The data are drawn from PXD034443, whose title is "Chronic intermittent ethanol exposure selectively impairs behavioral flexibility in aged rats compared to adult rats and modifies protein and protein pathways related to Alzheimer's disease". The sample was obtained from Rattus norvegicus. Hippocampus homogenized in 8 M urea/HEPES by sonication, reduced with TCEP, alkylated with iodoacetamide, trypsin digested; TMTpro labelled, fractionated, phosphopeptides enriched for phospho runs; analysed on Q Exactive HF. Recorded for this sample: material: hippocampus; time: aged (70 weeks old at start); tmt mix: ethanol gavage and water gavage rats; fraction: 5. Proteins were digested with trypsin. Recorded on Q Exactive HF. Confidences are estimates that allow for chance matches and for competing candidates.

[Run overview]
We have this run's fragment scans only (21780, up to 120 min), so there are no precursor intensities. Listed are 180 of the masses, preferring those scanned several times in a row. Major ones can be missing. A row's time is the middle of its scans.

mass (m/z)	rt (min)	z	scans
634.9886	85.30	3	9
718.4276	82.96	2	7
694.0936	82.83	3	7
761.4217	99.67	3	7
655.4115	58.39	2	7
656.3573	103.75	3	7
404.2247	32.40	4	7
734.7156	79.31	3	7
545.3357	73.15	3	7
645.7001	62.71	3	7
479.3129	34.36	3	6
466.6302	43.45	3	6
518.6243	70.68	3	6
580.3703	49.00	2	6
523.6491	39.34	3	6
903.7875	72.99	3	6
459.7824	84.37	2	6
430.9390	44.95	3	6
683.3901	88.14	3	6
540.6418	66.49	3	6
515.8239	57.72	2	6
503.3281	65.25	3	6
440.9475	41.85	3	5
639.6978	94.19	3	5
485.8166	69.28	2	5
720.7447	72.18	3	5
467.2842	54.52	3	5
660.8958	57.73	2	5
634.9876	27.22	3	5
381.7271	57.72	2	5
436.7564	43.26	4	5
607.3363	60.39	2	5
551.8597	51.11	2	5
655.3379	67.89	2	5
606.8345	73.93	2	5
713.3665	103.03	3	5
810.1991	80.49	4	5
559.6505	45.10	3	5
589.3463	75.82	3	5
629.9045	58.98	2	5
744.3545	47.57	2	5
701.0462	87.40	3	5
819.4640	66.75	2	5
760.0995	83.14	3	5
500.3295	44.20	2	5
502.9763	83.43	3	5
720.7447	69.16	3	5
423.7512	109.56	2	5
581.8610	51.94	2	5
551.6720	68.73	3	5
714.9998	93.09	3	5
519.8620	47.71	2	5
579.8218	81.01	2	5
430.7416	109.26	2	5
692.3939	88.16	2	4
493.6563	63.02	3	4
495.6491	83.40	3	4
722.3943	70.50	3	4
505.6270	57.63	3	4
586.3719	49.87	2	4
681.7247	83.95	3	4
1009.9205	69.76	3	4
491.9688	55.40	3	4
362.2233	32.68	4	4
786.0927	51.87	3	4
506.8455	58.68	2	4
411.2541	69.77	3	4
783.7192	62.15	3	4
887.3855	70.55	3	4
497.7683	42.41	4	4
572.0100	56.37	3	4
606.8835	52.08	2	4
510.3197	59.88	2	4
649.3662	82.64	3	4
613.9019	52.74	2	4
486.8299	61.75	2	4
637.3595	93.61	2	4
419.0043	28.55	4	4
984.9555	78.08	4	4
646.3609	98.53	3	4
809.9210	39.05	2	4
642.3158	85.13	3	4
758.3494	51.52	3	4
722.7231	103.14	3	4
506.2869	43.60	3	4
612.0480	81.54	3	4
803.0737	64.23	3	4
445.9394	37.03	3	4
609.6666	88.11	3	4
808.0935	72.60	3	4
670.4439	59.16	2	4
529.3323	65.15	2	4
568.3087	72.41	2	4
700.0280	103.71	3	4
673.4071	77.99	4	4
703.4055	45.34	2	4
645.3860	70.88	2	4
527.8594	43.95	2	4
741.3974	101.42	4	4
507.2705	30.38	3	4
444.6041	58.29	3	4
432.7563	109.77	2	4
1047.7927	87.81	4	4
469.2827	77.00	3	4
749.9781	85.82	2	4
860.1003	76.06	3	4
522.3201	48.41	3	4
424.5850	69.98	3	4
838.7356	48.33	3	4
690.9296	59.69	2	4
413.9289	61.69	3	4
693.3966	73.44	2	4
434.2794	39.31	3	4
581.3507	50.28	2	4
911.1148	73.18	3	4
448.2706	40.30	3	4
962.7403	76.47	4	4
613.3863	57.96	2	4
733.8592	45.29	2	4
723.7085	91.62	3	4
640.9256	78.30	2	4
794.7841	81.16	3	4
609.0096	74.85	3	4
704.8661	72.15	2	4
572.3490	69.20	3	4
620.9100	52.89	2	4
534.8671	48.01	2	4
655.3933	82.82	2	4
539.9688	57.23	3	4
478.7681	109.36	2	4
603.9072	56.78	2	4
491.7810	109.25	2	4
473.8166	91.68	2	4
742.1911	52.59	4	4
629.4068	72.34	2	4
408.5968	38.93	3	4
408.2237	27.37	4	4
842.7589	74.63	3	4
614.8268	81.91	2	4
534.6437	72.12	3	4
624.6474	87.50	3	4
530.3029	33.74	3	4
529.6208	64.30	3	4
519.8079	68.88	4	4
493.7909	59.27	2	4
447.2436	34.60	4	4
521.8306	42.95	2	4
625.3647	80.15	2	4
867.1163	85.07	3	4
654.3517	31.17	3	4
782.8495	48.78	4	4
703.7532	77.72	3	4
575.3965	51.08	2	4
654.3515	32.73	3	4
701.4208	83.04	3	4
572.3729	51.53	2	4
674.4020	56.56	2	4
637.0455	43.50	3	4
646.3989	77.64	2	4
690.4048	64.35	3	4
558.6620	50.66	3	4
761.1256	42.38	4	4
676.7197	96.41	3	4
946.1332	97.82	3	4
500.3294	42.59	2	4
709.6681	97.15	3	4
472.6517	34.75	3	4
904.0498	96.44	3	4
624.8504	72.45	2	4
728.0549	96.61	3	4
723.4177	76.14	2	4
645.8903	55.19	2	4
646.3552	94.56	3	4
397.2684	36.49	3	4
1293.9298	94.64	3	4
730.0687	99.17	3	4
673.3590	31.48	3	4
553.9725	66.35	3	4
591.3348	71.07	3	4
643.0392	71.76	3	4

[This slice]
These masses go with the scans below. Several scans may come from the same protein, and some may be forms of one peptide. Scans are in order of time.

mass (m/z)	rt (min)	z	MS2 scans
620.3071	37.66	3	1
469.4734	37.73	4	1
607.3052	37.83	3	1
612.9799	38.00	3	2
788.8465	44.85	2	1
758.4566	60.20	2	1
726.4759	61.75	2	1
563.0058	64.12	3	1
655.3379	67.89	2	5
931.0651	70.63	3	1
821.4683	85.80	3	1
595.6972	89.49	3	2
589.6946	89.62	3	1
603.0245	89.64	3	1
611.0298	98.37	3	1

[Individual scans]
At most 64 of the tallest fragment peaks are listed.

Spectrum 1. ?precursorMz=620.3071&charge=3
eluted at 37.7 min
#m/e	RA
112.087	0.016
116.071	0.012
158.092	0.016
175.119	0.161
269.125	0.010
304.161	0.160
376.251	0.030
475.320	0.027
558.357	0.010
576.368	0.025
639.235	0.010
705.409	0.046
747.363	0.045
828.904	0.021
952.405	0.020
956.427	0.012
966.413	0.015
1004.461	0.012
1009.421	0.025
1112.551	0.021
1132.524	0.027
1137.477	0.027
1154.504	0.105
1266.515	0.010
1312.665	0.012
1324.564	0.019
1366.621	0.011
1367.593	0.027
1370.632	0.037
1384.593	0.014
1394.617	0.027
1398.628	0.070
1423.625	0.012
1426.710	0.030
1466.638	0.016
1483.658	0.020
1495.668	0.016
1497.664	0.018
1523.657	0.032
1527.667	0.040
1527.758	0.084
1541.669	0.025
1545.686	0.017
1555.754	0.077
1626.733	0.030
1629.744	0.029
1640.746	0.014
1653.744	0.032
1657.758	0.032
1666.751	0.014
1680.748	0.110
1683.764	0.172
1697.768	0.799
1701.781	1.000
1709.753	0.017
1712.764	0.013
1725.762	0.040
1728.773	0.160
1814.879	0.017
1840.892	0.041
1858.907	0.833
Best hit: [+304.2071]-AVTEQGAELSNEER with a sodium ion in place of a proton (+21.982 Da); the site is not settled (prob. 90%)
Peak labels:
y(1): 175.119
y(2): 304.161
y(6): 747.363
y(9): 1004.461
y(10): 1132.524
y(12): 1384.593
y(13): 1483.658
b(1): 376.251
b(2): 475.320
b(3): 576.368
b(8): 1112.551
b(10): 1312.665
b(11): 1426.710
b(12): 1555.754
y(1)-17: 158.092
y(11)-17: 1266.515
y(13)-17: 1466.638
b(3)-18: 558.357
a(12): 1527.758
prec: 1858.907
immonium R-17: 112.087

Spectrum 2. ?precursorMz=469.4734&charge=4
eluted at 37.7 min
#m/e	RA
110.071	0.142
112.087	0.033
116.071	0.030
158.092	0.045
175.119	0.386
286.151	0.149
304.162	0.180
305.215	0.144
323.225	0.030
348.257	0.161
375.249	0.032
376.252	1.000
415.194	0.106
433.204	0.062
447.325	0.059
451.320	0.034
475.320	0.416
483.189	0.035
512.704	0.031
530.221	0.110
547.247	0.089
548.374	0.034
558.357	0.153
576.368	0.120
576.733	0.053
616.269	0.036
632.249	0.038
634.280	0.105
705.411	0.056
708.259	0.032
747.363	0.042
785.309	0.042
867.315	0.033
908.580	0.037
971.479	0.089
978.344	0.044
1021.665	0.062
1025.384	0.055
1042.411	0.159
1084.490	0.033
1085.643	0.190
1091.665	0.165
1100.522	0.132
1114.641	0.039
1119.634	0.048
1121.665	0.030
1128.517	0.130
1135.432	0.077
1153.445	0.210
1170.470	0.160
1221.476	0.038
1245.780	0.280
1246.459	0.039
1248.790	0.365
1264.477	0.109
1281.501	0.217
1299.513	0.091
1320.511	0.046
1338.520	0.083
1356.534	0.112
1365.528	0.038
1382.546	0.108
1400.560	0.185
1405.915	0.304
Compared with scan 1, this peptide measures about 15.97 Da heavier. Shared peaks include scan 1's b(1), b(2), b(3), y(1), y(2) and y(6). Shifted by that mass: scan 1's b(8) to 1128.517, y(12) to 1400.560.
Best hit: [+304.2071]-AVTEQGAELSNEER with a calcium ion in place of two protons (+37.947 Da); the site is not settled (prob. 90%)
Peak labels:
y(1): 175.119
y(2): 304.162
y(3): 433.204
y(4): 547.247
y(5): 634.280
y(6): 747.363
y(9): 1042.411
y(10): 1170.470
y(11): 1299.513
y(12): 1400.560
b(1): 376.252
b(2): 475.320
b(3): 576.368
b(4): 705.411
b(8): 1128.517
y(1)-17: 158.092
y(2)-18: 286.151
y(3)-18: 415.194
y(4)-17: 530.221
y(5)-18: 616.269
y(9)-17: 1025.384
y(9)-18^2: 512.704
y(10)-17: 1153.445
y(10)-18^2: 576.733
y(11)-18: 1281.501
y(12)-18: 1382.546
b(3)-18: 558.357
a(1): 348.257
a(2): 447.325
a(3): 548.374
a(8): 1100.522
immonium R-17: 112.087
tag ion: 305.215

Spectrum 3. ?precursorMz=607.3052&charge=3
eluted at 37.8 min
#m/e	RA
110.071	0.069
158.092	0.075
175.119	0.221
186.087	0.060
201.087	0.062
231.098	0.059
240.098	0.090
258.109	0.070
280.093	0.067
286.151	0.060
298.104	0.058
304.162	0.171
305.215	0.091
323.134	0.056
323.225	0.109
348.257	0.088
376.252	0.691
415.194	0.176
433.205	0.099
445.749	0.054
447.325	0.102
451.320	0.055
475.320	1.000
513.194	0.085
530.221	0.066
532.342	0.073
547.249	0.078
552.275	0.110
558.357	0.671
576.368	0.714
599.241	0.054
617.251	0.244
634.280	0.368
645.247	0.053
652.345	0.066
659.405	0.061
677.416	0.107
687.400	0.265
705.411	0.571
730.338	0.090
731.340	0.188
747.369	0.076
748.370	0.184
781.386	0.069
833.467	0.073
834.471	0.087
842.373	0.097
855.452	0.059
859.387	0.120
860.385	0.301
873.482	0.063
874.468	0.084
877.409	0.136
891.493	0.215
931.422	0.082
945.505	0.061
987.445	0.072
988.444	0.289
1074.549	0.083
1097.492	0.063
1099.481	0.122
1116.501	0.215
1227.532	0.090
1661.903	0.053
Best hit: not identified

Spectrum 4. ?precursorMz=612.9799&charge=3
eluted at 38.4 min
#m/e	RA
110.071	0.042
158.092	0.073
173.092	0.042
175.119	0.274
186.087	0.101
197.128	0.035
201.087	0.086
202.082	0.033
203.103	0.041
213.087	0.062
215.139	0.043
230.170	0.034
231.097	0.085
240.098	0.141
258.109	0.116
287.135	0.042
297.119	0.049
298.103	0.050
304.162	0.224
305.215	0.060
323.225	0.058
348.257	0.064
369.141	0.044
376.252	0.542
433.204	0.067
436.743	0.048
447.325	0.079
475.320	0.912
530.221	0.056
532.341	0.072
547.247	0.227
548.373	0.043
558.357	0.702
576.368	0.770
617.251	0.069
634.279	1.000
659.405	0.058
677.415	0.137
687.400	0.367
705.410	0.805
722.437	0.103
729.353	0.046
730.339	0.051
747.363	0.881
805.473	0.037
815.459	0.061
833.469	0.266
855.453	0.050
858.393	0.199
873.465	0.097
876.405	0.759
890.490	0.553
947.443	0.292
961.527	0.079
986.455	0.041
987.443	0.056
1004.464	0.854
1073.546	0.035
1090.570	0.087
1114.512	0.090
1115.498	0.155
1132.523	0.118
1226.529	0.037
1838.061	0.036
Relative to scan 1, the neutral mass is about 21.98 Da lighter. The peaks in common include scan 1's b(1), b(2), b(3), y(1), y(2), y(6), y(9) and y(10). Shifted by that mass: that scan's b(8) to 1090.570.
Best hit: [+304.2071]-AVTEQGAELSNEER (prob. 99%)
Peak labels:
y(1): 175.119
y(2): 304.162
y(3): 433.204
y(4): 547.247
y(5): 634.279
y(6): 747.363
y(7): 876.405
y(8): 947.443
y(9): 1004.464
y(10): 1132.523
b(1): 376.252
b(2): 475.320
b(3): 576.368
b(4): 705.410
b(5): 833.469
b(6): 890.490
b(7): 961.527
b(8): 1090.570
y(1)-17: 158.092
y(2)-17: 287.135
y(4)-17: 530.221
y(5)-17: 617.251
y(6)-18: 729.353
y(6)-17: 730.339
y(7)-18: 858.393
y(9)-18: 986.455
y(9)-17: 987.443
y(10)-18: 1114.512
y(10)-17: 1115.498
b(3)-18: 558.357
b(4)-18: 687.400
b(5)-18: 815.459
b(6)-17: 873.465
b(8)-17: 1073.546
a(1): 348.257
a(2): 447.325
a(3): 548.373
a(4): 677.415
a(5): 805.473
internal AE-28: 173.092
internal QG: 186.087
internal AE: 201.087
internal SN: 202.082
internal TE-28: 203.103
internal TE-18: 213.087
internal TE: 231.097
internal EQ-18: 240.098
internal EQ: 258.109
tag ion: 305.215

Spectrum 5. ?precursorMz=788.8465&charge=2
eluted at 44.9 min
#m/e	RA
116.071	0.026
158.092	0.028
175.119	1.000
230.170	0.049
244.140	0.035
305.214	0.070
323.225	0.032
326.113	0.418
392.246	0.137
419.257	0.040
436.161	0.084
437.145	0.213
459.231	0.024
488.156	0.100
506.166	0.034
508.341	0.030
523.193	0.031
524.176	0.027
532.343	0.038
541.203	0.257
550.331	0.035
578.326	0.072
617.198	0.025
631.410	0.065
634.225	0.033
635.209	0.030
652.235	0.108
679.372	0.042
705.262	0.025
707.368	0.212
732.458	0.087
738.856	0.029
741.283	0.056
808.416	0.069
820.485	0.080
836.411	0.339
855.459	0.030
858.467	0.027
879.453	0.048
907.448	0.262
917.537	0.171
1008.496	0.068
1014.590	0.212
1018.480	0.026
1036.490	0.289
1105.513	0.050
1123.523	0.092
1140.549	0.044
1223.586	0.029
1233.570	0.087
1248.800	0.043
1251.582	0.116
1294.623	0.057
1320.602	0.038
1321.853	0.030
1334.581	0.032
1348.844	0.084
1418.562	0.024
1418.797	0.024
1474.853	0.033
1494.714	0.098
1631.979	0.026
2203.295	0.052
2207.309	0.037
Best hit: [+304.2071]-SWEEAESQC[+47.9847]R (prob. 90%)
Peak labels:
y(1): 175.119
y(2): 326.113
y(4): 541.203
y(6): 741.283
b(1): 392.246
b(2): 578.326
b(3): 707.368
b(4): 836.411
b(5): 907.448
b(6): 1036.490
b(7): 1123.523
b(8): 1251.582
y(1)-17: 158.092
y(3)-18: 436.161
y(3)-17: 437.145
y(4)-18: 523.193
y(4)-17: 524.176
y(5)-18: 652.235
b(6)-18: 1018.480
b(7)-18: 1105.513
b(8)-18: 1233.570
a(2): 550.331
a(3): 679.372
a(4): 808.416
a(5): 879.453
a(6): 1008.496
a(8): 1223.586
tag ion: 305.214

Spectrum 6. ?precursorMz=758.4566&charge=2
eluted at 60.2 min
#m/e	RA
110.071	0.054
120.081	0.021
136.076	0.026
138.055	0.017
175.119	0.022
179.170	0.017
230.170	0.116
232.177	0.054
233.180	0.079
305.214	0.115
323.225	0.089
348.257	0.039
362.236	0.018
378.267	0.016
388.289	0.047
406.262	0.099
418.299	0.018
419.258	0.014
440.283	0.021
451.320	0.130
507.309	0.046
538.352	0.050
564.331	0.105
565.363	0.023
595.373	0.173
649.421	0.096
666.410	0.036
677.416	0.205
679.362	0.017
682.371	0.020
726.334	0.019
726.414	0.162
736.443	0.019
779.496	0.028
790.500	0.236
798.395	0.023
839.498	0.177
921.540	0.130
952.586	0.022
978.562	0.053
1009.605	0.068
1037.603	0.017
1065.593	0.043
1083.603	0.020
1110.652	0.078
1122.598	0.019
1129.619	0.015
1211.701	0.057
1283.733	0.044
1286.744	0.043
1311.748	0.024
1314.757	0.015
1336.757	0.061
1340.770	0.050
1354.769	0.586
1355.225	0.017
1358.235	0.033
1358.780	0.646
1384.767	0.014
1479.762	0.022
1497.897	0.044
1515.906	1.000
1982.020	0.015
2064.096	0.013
Best hit: [+304.2071]-TTGILMGSK[+304.2071] (prob. 99%)
Peak labels:
y(1): 451.320
y(2): 538.352
y(3): 595.373
y(4): 726.414
y(5): 839.498
y(6): 952.586
y(7): 1009.605
y(8): 1110.652
b(1): 406.262
b(2): 507.309
b(3): 564.331
b(4): 677.416
b(5): 790.500
b(6): 921.540
b(7): 978.562
b(8): 1065.593
a(1): 378.267
a(4): 649.421
a(8): 1037.603
prec: 1515.906
tag ion: 305.214

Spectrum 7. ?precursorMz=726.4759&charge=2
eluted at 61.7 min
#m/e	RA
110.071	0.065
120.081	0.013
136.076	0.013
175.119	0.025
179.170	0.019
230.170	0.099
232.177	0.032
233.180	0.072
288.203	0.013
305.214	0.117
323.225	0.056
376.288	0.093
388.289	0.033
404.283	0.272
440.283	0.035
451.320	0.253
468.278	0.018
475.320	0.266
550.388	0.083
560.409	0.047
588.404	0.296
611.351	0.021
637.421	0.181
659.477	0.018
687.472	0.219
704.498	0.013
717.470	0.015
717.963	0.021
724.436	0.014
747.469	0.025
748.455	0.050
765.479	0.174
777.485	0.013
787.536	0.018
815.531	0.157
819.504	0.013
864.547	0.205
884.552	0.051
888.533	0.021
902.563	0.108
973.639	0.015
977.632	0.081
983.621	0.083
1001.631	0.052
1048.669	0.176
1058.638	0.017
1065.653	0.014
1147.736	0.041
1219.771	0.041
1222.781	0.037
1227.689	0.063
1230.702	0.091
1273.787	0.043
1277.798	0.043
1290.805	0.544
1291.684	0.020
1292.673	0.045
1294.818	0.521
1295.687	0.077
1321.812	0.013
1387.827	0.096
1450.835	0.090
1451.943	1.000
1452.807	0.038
Best hit: [+304.2071]-VAIVQSVK[+304.2071] (prob. 99%)
Peak labels:
y(1): 451.320
y(2): 550.388
y(3): 637.421
y(4): 765.479
y(5): 864.547
y(6): 977.632
y(7): 1048.669
b(1): 404.283
b(2): 475.320
b(3): 588.404
b(4): 687.472
b(5): 815.531
b(6): 902.563
b(7): 1001.631
y(4)-18: 747.469
y(4)-17: 748.455
b(6)-18: 884.552
b(7)-18: 983.621
a(1): 376.288
a(3): 560.409
a(4): 659.477
a(5): 787.536
a(7): 973.639
prec-18^2: 717.470
prec-17^2: 717.963
prec: 1451.943
tag ion: 305.214

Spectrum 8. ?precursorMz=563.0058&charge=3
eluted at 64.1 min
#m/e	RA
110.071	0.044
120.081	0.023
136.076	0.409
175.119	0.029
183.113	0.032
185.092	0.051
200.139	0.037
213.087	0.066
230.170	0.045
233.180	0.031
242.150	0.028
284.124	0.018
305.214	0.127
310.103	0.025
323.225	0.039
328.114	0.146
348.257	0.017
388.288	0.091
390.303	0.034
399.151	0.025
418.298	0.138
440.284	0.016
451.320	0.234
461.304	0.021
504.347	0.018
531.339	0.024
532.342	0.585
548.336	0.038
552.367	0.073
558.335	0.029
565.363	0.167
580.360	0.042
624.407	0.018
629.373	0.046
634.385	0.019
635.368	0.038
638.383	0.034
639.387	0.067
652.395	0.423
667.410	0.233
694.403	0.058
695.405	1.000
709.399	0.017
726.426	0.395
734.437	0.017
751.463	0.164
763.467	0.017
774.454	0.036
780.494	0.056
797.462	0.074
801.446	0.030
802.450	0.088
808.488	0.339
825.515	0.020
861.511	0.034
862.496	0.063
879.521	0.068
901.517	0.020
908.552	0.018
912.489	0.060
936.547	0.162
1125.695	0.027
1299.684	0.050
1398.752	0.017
Best hit: [+304.2071]-LNYIQVSNK[+304.2071] (prob. 99%)
Peak labels:
y(1): 451.320
y(2): 565.363
y(3): 652.395
y(4): 751.463
y(5): 879.521
b(1): 418.298
b(2): 532.342
b(3): 695.405
b(4): 808.488
b(5): 936.547
y(2)-17: 548.336
y(3)-18: 634.385
y(4)-17: 734.437
y(5)-18: 861.511
y(5)-17: 862.496
a(1): 390.303
a(2): 504.347
a(3): 667.410
a(4): 780.494
a(5): 908.552
internal IQ: 242.150
immonium Y: 136.076
tag ion: 305.214

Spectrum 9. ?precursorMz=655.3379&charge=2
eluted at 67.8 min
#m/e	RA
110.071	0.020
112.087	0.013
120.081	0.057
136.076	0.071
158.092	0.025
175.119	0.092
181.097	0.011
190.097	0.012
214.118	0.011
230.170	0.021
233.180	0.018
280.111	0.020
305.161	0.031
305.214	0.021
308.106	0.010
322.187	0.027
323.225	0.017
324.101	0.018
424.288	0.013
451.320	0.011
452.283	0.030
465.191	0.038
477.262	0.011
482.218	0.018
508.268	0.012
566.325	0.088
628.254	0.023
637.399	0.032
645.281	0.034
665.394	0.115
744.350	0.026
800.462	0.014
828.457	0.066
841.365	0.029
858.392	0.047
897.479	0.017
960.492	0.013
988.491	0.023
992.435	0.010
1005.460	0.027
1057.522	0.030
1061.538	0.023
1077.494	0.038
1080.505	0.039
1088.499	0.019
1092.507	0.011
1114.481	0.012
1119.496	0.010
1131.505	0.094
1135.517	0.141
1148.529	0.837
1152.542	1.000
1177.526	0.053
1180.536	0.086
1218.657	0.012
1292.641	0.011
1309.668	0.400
Best hit: [+304.2071]-FNVYC[+57.0215]FR (prob. 99%)
Peak labels:
y(1): 175.119
y(2): 322.187
y(3): 482.218
y(4): 645.281
y(5): 744.350
y(6): 858.392
b(1): 452.283
b(2): 566.325
b(3): 665.394
b(4): 828.457
b(5): 988.491
y(1)-17: 158.092
y(2)-17: 305.161
y(3)-17: 465.191
y(4)-17: 628.254
y(6)-17: 841.365
a(1): 424.288
a(3): 637.399
a(4): 800.462
a(5): 960.492
prec: 1309.668
immonium R-17: 112.087
immonium F: 120.081
immonium Y: 136.076
tag ion: 305.214

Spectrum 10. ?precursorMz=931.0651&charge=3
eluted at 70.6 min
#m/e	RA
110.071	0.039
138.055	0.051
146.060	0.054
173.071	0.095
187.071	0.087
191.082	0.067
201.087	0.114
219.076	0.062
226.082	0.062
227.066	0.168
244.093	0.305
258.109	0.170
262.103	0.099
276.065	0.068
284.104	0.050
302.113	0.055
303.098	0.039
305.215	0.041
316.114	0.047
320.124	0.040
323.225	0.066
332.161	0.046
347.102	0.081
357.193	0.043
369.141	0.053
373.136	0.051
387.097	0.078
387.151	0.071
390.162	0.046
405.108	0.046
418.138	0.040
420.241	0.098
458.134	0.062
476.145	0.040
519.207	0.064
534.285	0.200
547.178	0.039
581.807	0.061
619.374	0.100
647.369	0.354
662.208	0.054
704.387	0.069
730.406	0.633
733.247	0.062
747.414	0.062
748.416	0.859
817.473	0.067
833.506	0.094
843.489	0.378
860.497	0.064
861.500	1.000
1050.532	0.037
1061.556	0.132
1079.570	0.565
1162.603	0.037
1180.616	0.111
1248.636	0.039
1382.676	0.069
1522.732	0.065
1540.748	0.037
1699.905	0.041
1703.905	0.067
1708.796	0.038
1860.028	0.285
Best hit: [+304.2071]-DNLTLW[+31.9898]TSDSAGEEC[+57.0215]DAAEGAEN (prob. 90%)
Peak labels:
y(2): 262.103
y(4): 390.162
y(5): 519.207
b(1): 420.241
b(2): 534.285
b(3): 647.369
b(4): 748.416
b(5): 861.500
b(6): 1079.570
b(7): 1180.616
b(9): 1382.676
b(11): 1540.748
y(2)-18: 244.093
y(3)-17: 316.114
y(4)-17: 373.136
b(4)-18: 730.406
b(5)-18: 843.489
b(6)-18: 1061.556
b(7)-18: 1162.603
b(11)-18: 1522.732
b(13)-18: 1708.796
a(3): 619.374
a(5): 833.506
internal GE: 187.071
internal AE: 201.087
internal AGE: 258.109
internal C[+57.0215]D: 276.065
internal W[+31.9898]T-18: 302.113
internal W[+31.9898]T: 320.124
internal LW[+31.9898]: 332.161
internal C[+57.0215]DA: 347.102
internal EC[+57.0215]D-18: 387.097
internal AGEE: 387.151
internal EC[+57.0215]D: 405.108
internal C[+57.0215]DAA: 418.138
internal GEEC[+57.0215]: 476.145
tag ion: 305.215

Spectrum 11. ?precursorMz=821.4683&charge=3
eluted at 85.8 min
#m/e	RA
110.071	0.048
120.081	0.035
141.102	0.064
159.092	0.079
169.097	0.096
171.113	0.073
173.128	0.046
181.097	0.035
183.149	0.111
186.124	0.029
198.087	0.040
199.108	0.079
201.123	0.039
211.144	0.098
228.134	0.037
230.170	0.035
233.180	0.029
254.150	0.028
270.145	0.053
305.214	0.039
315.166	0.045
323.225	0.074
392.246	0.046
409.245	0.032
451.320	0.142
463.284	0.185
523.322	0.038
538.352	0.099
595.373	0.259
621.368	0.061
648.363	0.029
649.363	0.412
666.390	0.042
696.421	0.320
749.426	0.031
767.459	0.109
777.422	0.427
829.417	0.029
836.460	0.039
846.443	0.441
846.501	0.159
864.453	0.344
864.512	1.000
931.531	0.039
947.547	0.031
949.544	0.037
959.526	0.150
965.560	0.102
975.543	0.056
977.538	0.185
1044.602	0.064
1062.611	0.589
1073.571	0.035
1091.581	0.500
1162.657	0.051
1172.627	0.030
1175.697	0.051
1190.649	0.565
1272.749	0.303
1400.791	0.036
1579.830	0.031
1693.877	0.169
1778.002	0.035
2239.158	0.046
Best hit: [+304.2071]-SAWQSLNVPLPTPATGSK[+304.2071] (prob. 99%)
Peak labels:
y(1): 451.320
y(2): 538.352
y(3): 595.373
y(4): 696.421
y(5): 767.459
y(6): 864.512
y(7): 965.560
y(8): 1062.611
y(9): 1175.697
y(10): 1272.749
b(1): 392.246
b(2): 463.284
b(3): 649.363
b(4): 777.422
b(5): 864.453
b(6): 977.538
b(7): 1091.581
b(8): 1190.649
b(10): 1400.791
y(6)-18: 846.501
y(7)-18: 947.547
y(8)-18: 1044.602
b(5)-18: 846.443
b(6)-18: 959.526
b(7)-18: 1073.571
a(3): 621.368
a(4): 749.426
a(5): 836.460
a(6): 949.544
a(8): 1162.657
internal PA-28: 141.102
internal PA: 169.097
internal PT-28: 171.113
internal SL-28: 173.128
internal PT-18: 181.097
internal PL-28: 183.149
internal PT: 199.108
internal SL: 201.123
internal PL: 211.144
internal LN: 228.134
internal TPA: 270.145
internal SLN: 315.166
internal PLPT: 409.245
immonium W: 159.092
tag ion: 305.214

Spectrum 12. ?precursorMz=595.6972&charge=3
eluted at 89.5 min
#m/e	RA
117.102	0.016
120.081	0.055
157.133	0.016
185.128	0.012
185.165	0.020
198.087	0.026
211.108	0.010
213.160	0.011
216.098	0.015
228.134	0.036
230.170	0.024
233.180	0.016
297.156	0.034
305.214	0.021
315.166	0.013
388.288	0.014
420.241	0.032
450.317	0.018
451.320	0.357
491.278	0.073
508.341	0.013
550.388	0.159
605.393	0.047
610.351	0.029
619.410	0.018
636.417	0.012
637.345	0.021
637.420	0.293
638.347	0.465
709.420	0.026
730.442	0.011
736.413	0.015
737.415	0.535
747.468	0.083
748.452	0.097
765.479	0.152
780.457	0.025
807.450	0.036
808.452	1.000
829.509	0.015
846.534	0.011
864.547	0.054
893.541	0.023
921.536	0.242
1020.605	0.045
Relative to scan 7, the neutral mass is about 333.13 Da heavier. The peaks in common include scan 7's y(1), y(2), y(3), y(4) and y(5). Moved by the same mass: scan 7's b(1) to 737.415 (b(4) here), b(2) to 808.452 (b(5) here), b(3) to 921.536 (b(6) here), b(4) to 1020.605 (b(7) here).
Best hit: [+304.2071]-DAFVAIVQSVK[+304.2071] (prob. 99%)
Peak labels:
y(1): 451.320
y(2): 550.388
y(3): 637.420
y(4): 765.479
y(5): 864.547
b(1): 420.241
b(2): 491.278
b(3): 638.347
b(4): 737.415
b(5): 808.452
b(6): 921.536
b(7): 1020.605
y(3)-18: 619.410
y(4)-18: 747.468
y(4)-17: 748.452
y(5)-18: 846.534
a(3): 610.351
a(4): 709.420
a(5): 780.457
a(6): 893.541
internal AI-28: 157.133
internal AI: 185.128
internal IV-28: 185.165
internal QS-18: 198.087
internal IV: 213.160
internal QS: 216.098
internal VQ: 228.134
internal VQS-18: 297.156
internal VQS: 315.166
immonium F: 120.081
tag ion: 305.214

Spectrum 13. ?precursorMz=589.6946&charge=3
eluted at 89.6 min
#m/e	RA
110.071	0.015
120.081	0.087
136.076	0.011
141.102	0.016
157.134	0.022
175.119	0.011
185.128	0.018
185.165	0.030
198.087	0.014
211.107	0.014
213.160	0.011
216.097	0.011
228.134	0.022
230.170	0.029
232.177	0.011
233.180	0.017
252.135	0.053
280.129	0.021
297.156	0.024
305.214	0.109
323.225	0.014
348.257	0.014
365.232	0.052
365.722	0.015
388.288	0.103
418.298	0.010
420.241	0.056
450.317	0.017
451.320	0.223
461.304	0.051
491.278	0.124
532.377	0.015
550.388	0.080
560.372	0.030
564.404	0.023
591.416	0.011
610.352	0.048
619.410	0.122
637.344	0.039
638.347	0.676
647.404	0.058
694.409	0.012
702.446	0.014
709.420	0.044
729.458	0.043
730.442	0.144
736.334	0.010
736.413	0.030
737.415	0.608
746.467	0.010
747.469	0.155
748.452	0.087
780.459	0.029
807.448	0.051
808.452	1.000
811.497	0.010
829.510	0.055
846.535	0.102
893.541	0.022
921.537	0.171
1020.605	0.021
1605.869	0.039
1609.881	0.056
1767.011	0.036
Compared with scan 12, the neutral mass is about 18.01 Da lighter. Recurring here: scan 12's b(2), b(3), b(4), b(5), b(6), b(7), y(1) and y(2). Shifted by that mass: scan 12's y(3) to 619.410, y(4) to 747.469, y(5) to 846.535.
Best hit: [+304.2071]-DAFVAIVQS[-18.0106]VK[+304.2071] (prob. 90%)
Peak labels:
y(1): 451.320
y(2): 550.388
y(3): 619.410
y(4): 747.469
y(5): 846.535
b(1): 420.241
b(2): 491.278
b(3): 638.347
b(4): 737.415
b(5): 808.452
b(6): 921.537
b(7): 1020.605
y(2)-18: 532.377
y(4)-18: 729.458
y(4)-17: 730.442
y(4)-18^2: 365.232
y(4)-17^2: 365.722
y(5)-17: 829.510
a(3): 610.352
a(4): 709.420
a(5): 780.459
a(6): 893.541
internal AI-28: 157.134
internal AI: 185.128
internal IV-28: 185.165
internal QS[-18.0106]: 198.087
internal IV: 213.160
internal VQ: 228.134
internal VQS[-18.0106]: 297.156
immonium F: 120.081
tag ion: 305.214

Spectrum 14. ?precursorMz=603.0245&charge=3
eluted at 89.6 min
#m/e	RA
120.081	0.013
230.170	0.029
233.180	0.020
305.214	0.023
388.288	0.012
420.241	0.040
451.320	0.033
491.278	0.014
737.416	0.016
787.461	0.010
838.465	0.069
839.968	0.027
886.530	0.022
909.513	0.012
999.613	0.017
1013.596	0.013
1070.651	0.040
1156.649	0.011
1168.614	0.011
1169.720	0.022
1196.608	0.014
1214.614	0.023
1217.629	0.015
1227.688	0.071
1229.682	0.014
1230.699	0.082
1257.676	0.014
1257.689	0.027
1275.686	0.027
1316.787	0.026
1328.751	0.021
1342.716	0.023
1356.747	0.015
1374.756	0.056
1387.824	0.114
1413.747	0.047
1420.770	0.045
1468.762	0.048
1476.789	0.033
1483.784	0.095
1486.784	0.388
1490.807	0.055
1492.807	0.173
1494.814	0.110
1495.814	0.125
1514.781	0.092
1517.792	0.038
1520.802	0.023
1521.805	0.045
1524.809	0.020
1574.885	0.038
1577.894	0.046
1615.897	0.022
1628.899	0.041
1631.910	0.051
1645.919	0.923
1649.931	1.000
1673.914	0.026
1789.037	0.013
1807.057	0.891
Best hit: unassigned

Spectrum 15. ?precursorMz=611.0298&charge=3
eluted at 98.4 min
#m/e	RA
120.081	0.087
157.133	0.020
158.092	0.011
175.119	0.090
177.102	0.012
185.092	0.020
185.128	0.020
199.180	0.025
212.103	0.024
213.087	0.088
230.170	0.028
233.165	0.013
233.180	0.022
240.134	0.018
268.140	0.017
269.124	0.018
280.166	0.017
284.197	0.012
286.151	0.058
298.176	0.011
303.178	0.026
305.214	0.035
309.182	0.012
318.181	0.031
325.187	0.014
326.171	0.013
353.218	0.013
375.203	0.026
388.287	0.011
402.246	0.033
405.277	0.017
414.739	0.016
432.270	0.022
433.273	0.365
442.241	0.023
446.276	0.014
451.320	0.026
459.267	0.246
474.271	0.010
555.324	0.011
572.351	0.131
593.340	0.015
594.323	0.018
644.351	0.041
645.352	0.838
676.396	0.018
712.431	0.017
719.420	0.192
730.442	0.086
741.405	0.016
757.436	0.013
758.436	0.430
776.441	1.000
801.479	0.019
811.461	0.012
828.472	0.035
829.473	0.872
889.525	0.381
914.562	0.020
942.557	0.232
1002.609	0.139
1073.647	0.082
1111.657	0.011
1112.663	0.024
Best hit: [+304.2071]-QPDIALLGFLGVQR (prob. 99%)
Peak labels:
y(1): 175.119
y(2): 303.178
y(3): 402.246
y(4): 459.267
y(5): 572.351
y(6): 719.420
y(7): 776.441
y(8): 889.525
y(9): 1002.609
y(10): 1073.647
b(1): 433.273
b(3): 645.352
b(4): 758.436
b(5): 829.473
b(6): 942.557
b(8): 1112.663
y(1)-17: 158.092
y(2)-17: 286.151
y(4)-17: 442.241
y(5)-17: 555.324
b(4)-17: 741.405
b(5)-18: 811.461
a(1): 405.277
a(4): 730.442
a(5): 801.479
a(6): 914.562
internal IA-28: 157.133
internal PD-28: 185.092
internal IA: 185.128
internal PD: 213.087
internal LLG: 284.197
internal LGF: 318.181
internal PDI: 326.171
internal GFLG: 375.203
immonium F: 120.081
tag ion: 305.214

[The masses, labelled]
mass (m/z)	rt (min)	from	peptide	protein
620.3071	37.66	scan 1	[+304.2071]-AVTEQGAELSNEER plus a sodium ion in place of a proton (+21.982 Da), site not determined	Ywhaq
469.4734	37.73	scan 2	[+304.2071]-AVTEQGAELSNEER with a calcium ion in place of two protons (+37.947 Da) (unlocalised)	Ywhaq
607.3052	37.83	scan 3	unknown	-
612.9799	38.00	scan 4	[+304.2071]-AVTEQGAELSNEER	Ywhaq
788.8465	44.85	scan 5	[+304.2071]-SWEEAESQC[+47.9847]R	Bcan
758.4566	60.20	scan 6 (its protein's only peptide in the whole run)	[+304.2071]-TTGILMGSK[+304.2071]	Elapor2 (rests on one peptide)
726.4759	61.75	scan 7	[+304.2071]-VAIVQSVK[+304.2071]	Anxa6
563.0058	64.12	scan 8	[+304.2071]-LNYIQVSNK[+304.2071]	Dzank1
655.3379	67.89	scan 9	[+304.2071]-FNVYC[+57.0215]FR	Bcan
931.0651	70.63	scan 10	[+304.2071]-DNLTLW[+31.9898]TSDSAGEEC[+57.0215]DAAEGAEN	Ywhaq
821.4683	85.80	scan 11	[+304.2071]-SAWQSLNVPLPTPATGSK[+304.2071]	Dzank1
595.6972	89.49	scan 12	[+304.2071]-DAFVAIVQSVK[+304.2071]	Anxa6
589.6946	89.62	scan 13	[+304.2071]-DAFVAIVQS[-18.0106]VK[+304.2071]	Anxa6
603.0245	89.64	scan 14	unknown	-
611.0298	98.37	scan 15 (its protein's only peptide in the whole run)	[+304.2071]-QPDIALLGFLGVQR	Als2 (rests on one peptide)

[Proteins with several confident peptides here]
- Scans 1, 2, 4 and 10: 2 peptides of 14-3-3 protein theta (Ywhaq, P68255). These scans cover residues 28-41 and 223-245 of its 245 residues.
- Scans 5 and 9: 2 peptides of Brevican core protein (Bcan, P55068). These scans cover residues 347-353 and 684-693 of its 883 residues.
- Scans 7, 12 and 13: 2 peptides of Annexin A6 (Anxa6, P48037). These scans cover residues 588-598 of its 673 residues.
- Scans 8 and 11: 2 peptides of Double zinc ribbon and ankyrin repeat-containing protein 1 (Dzank1, D4A039). These scans cover residues 437-454 and 555-563 of its 757 residues.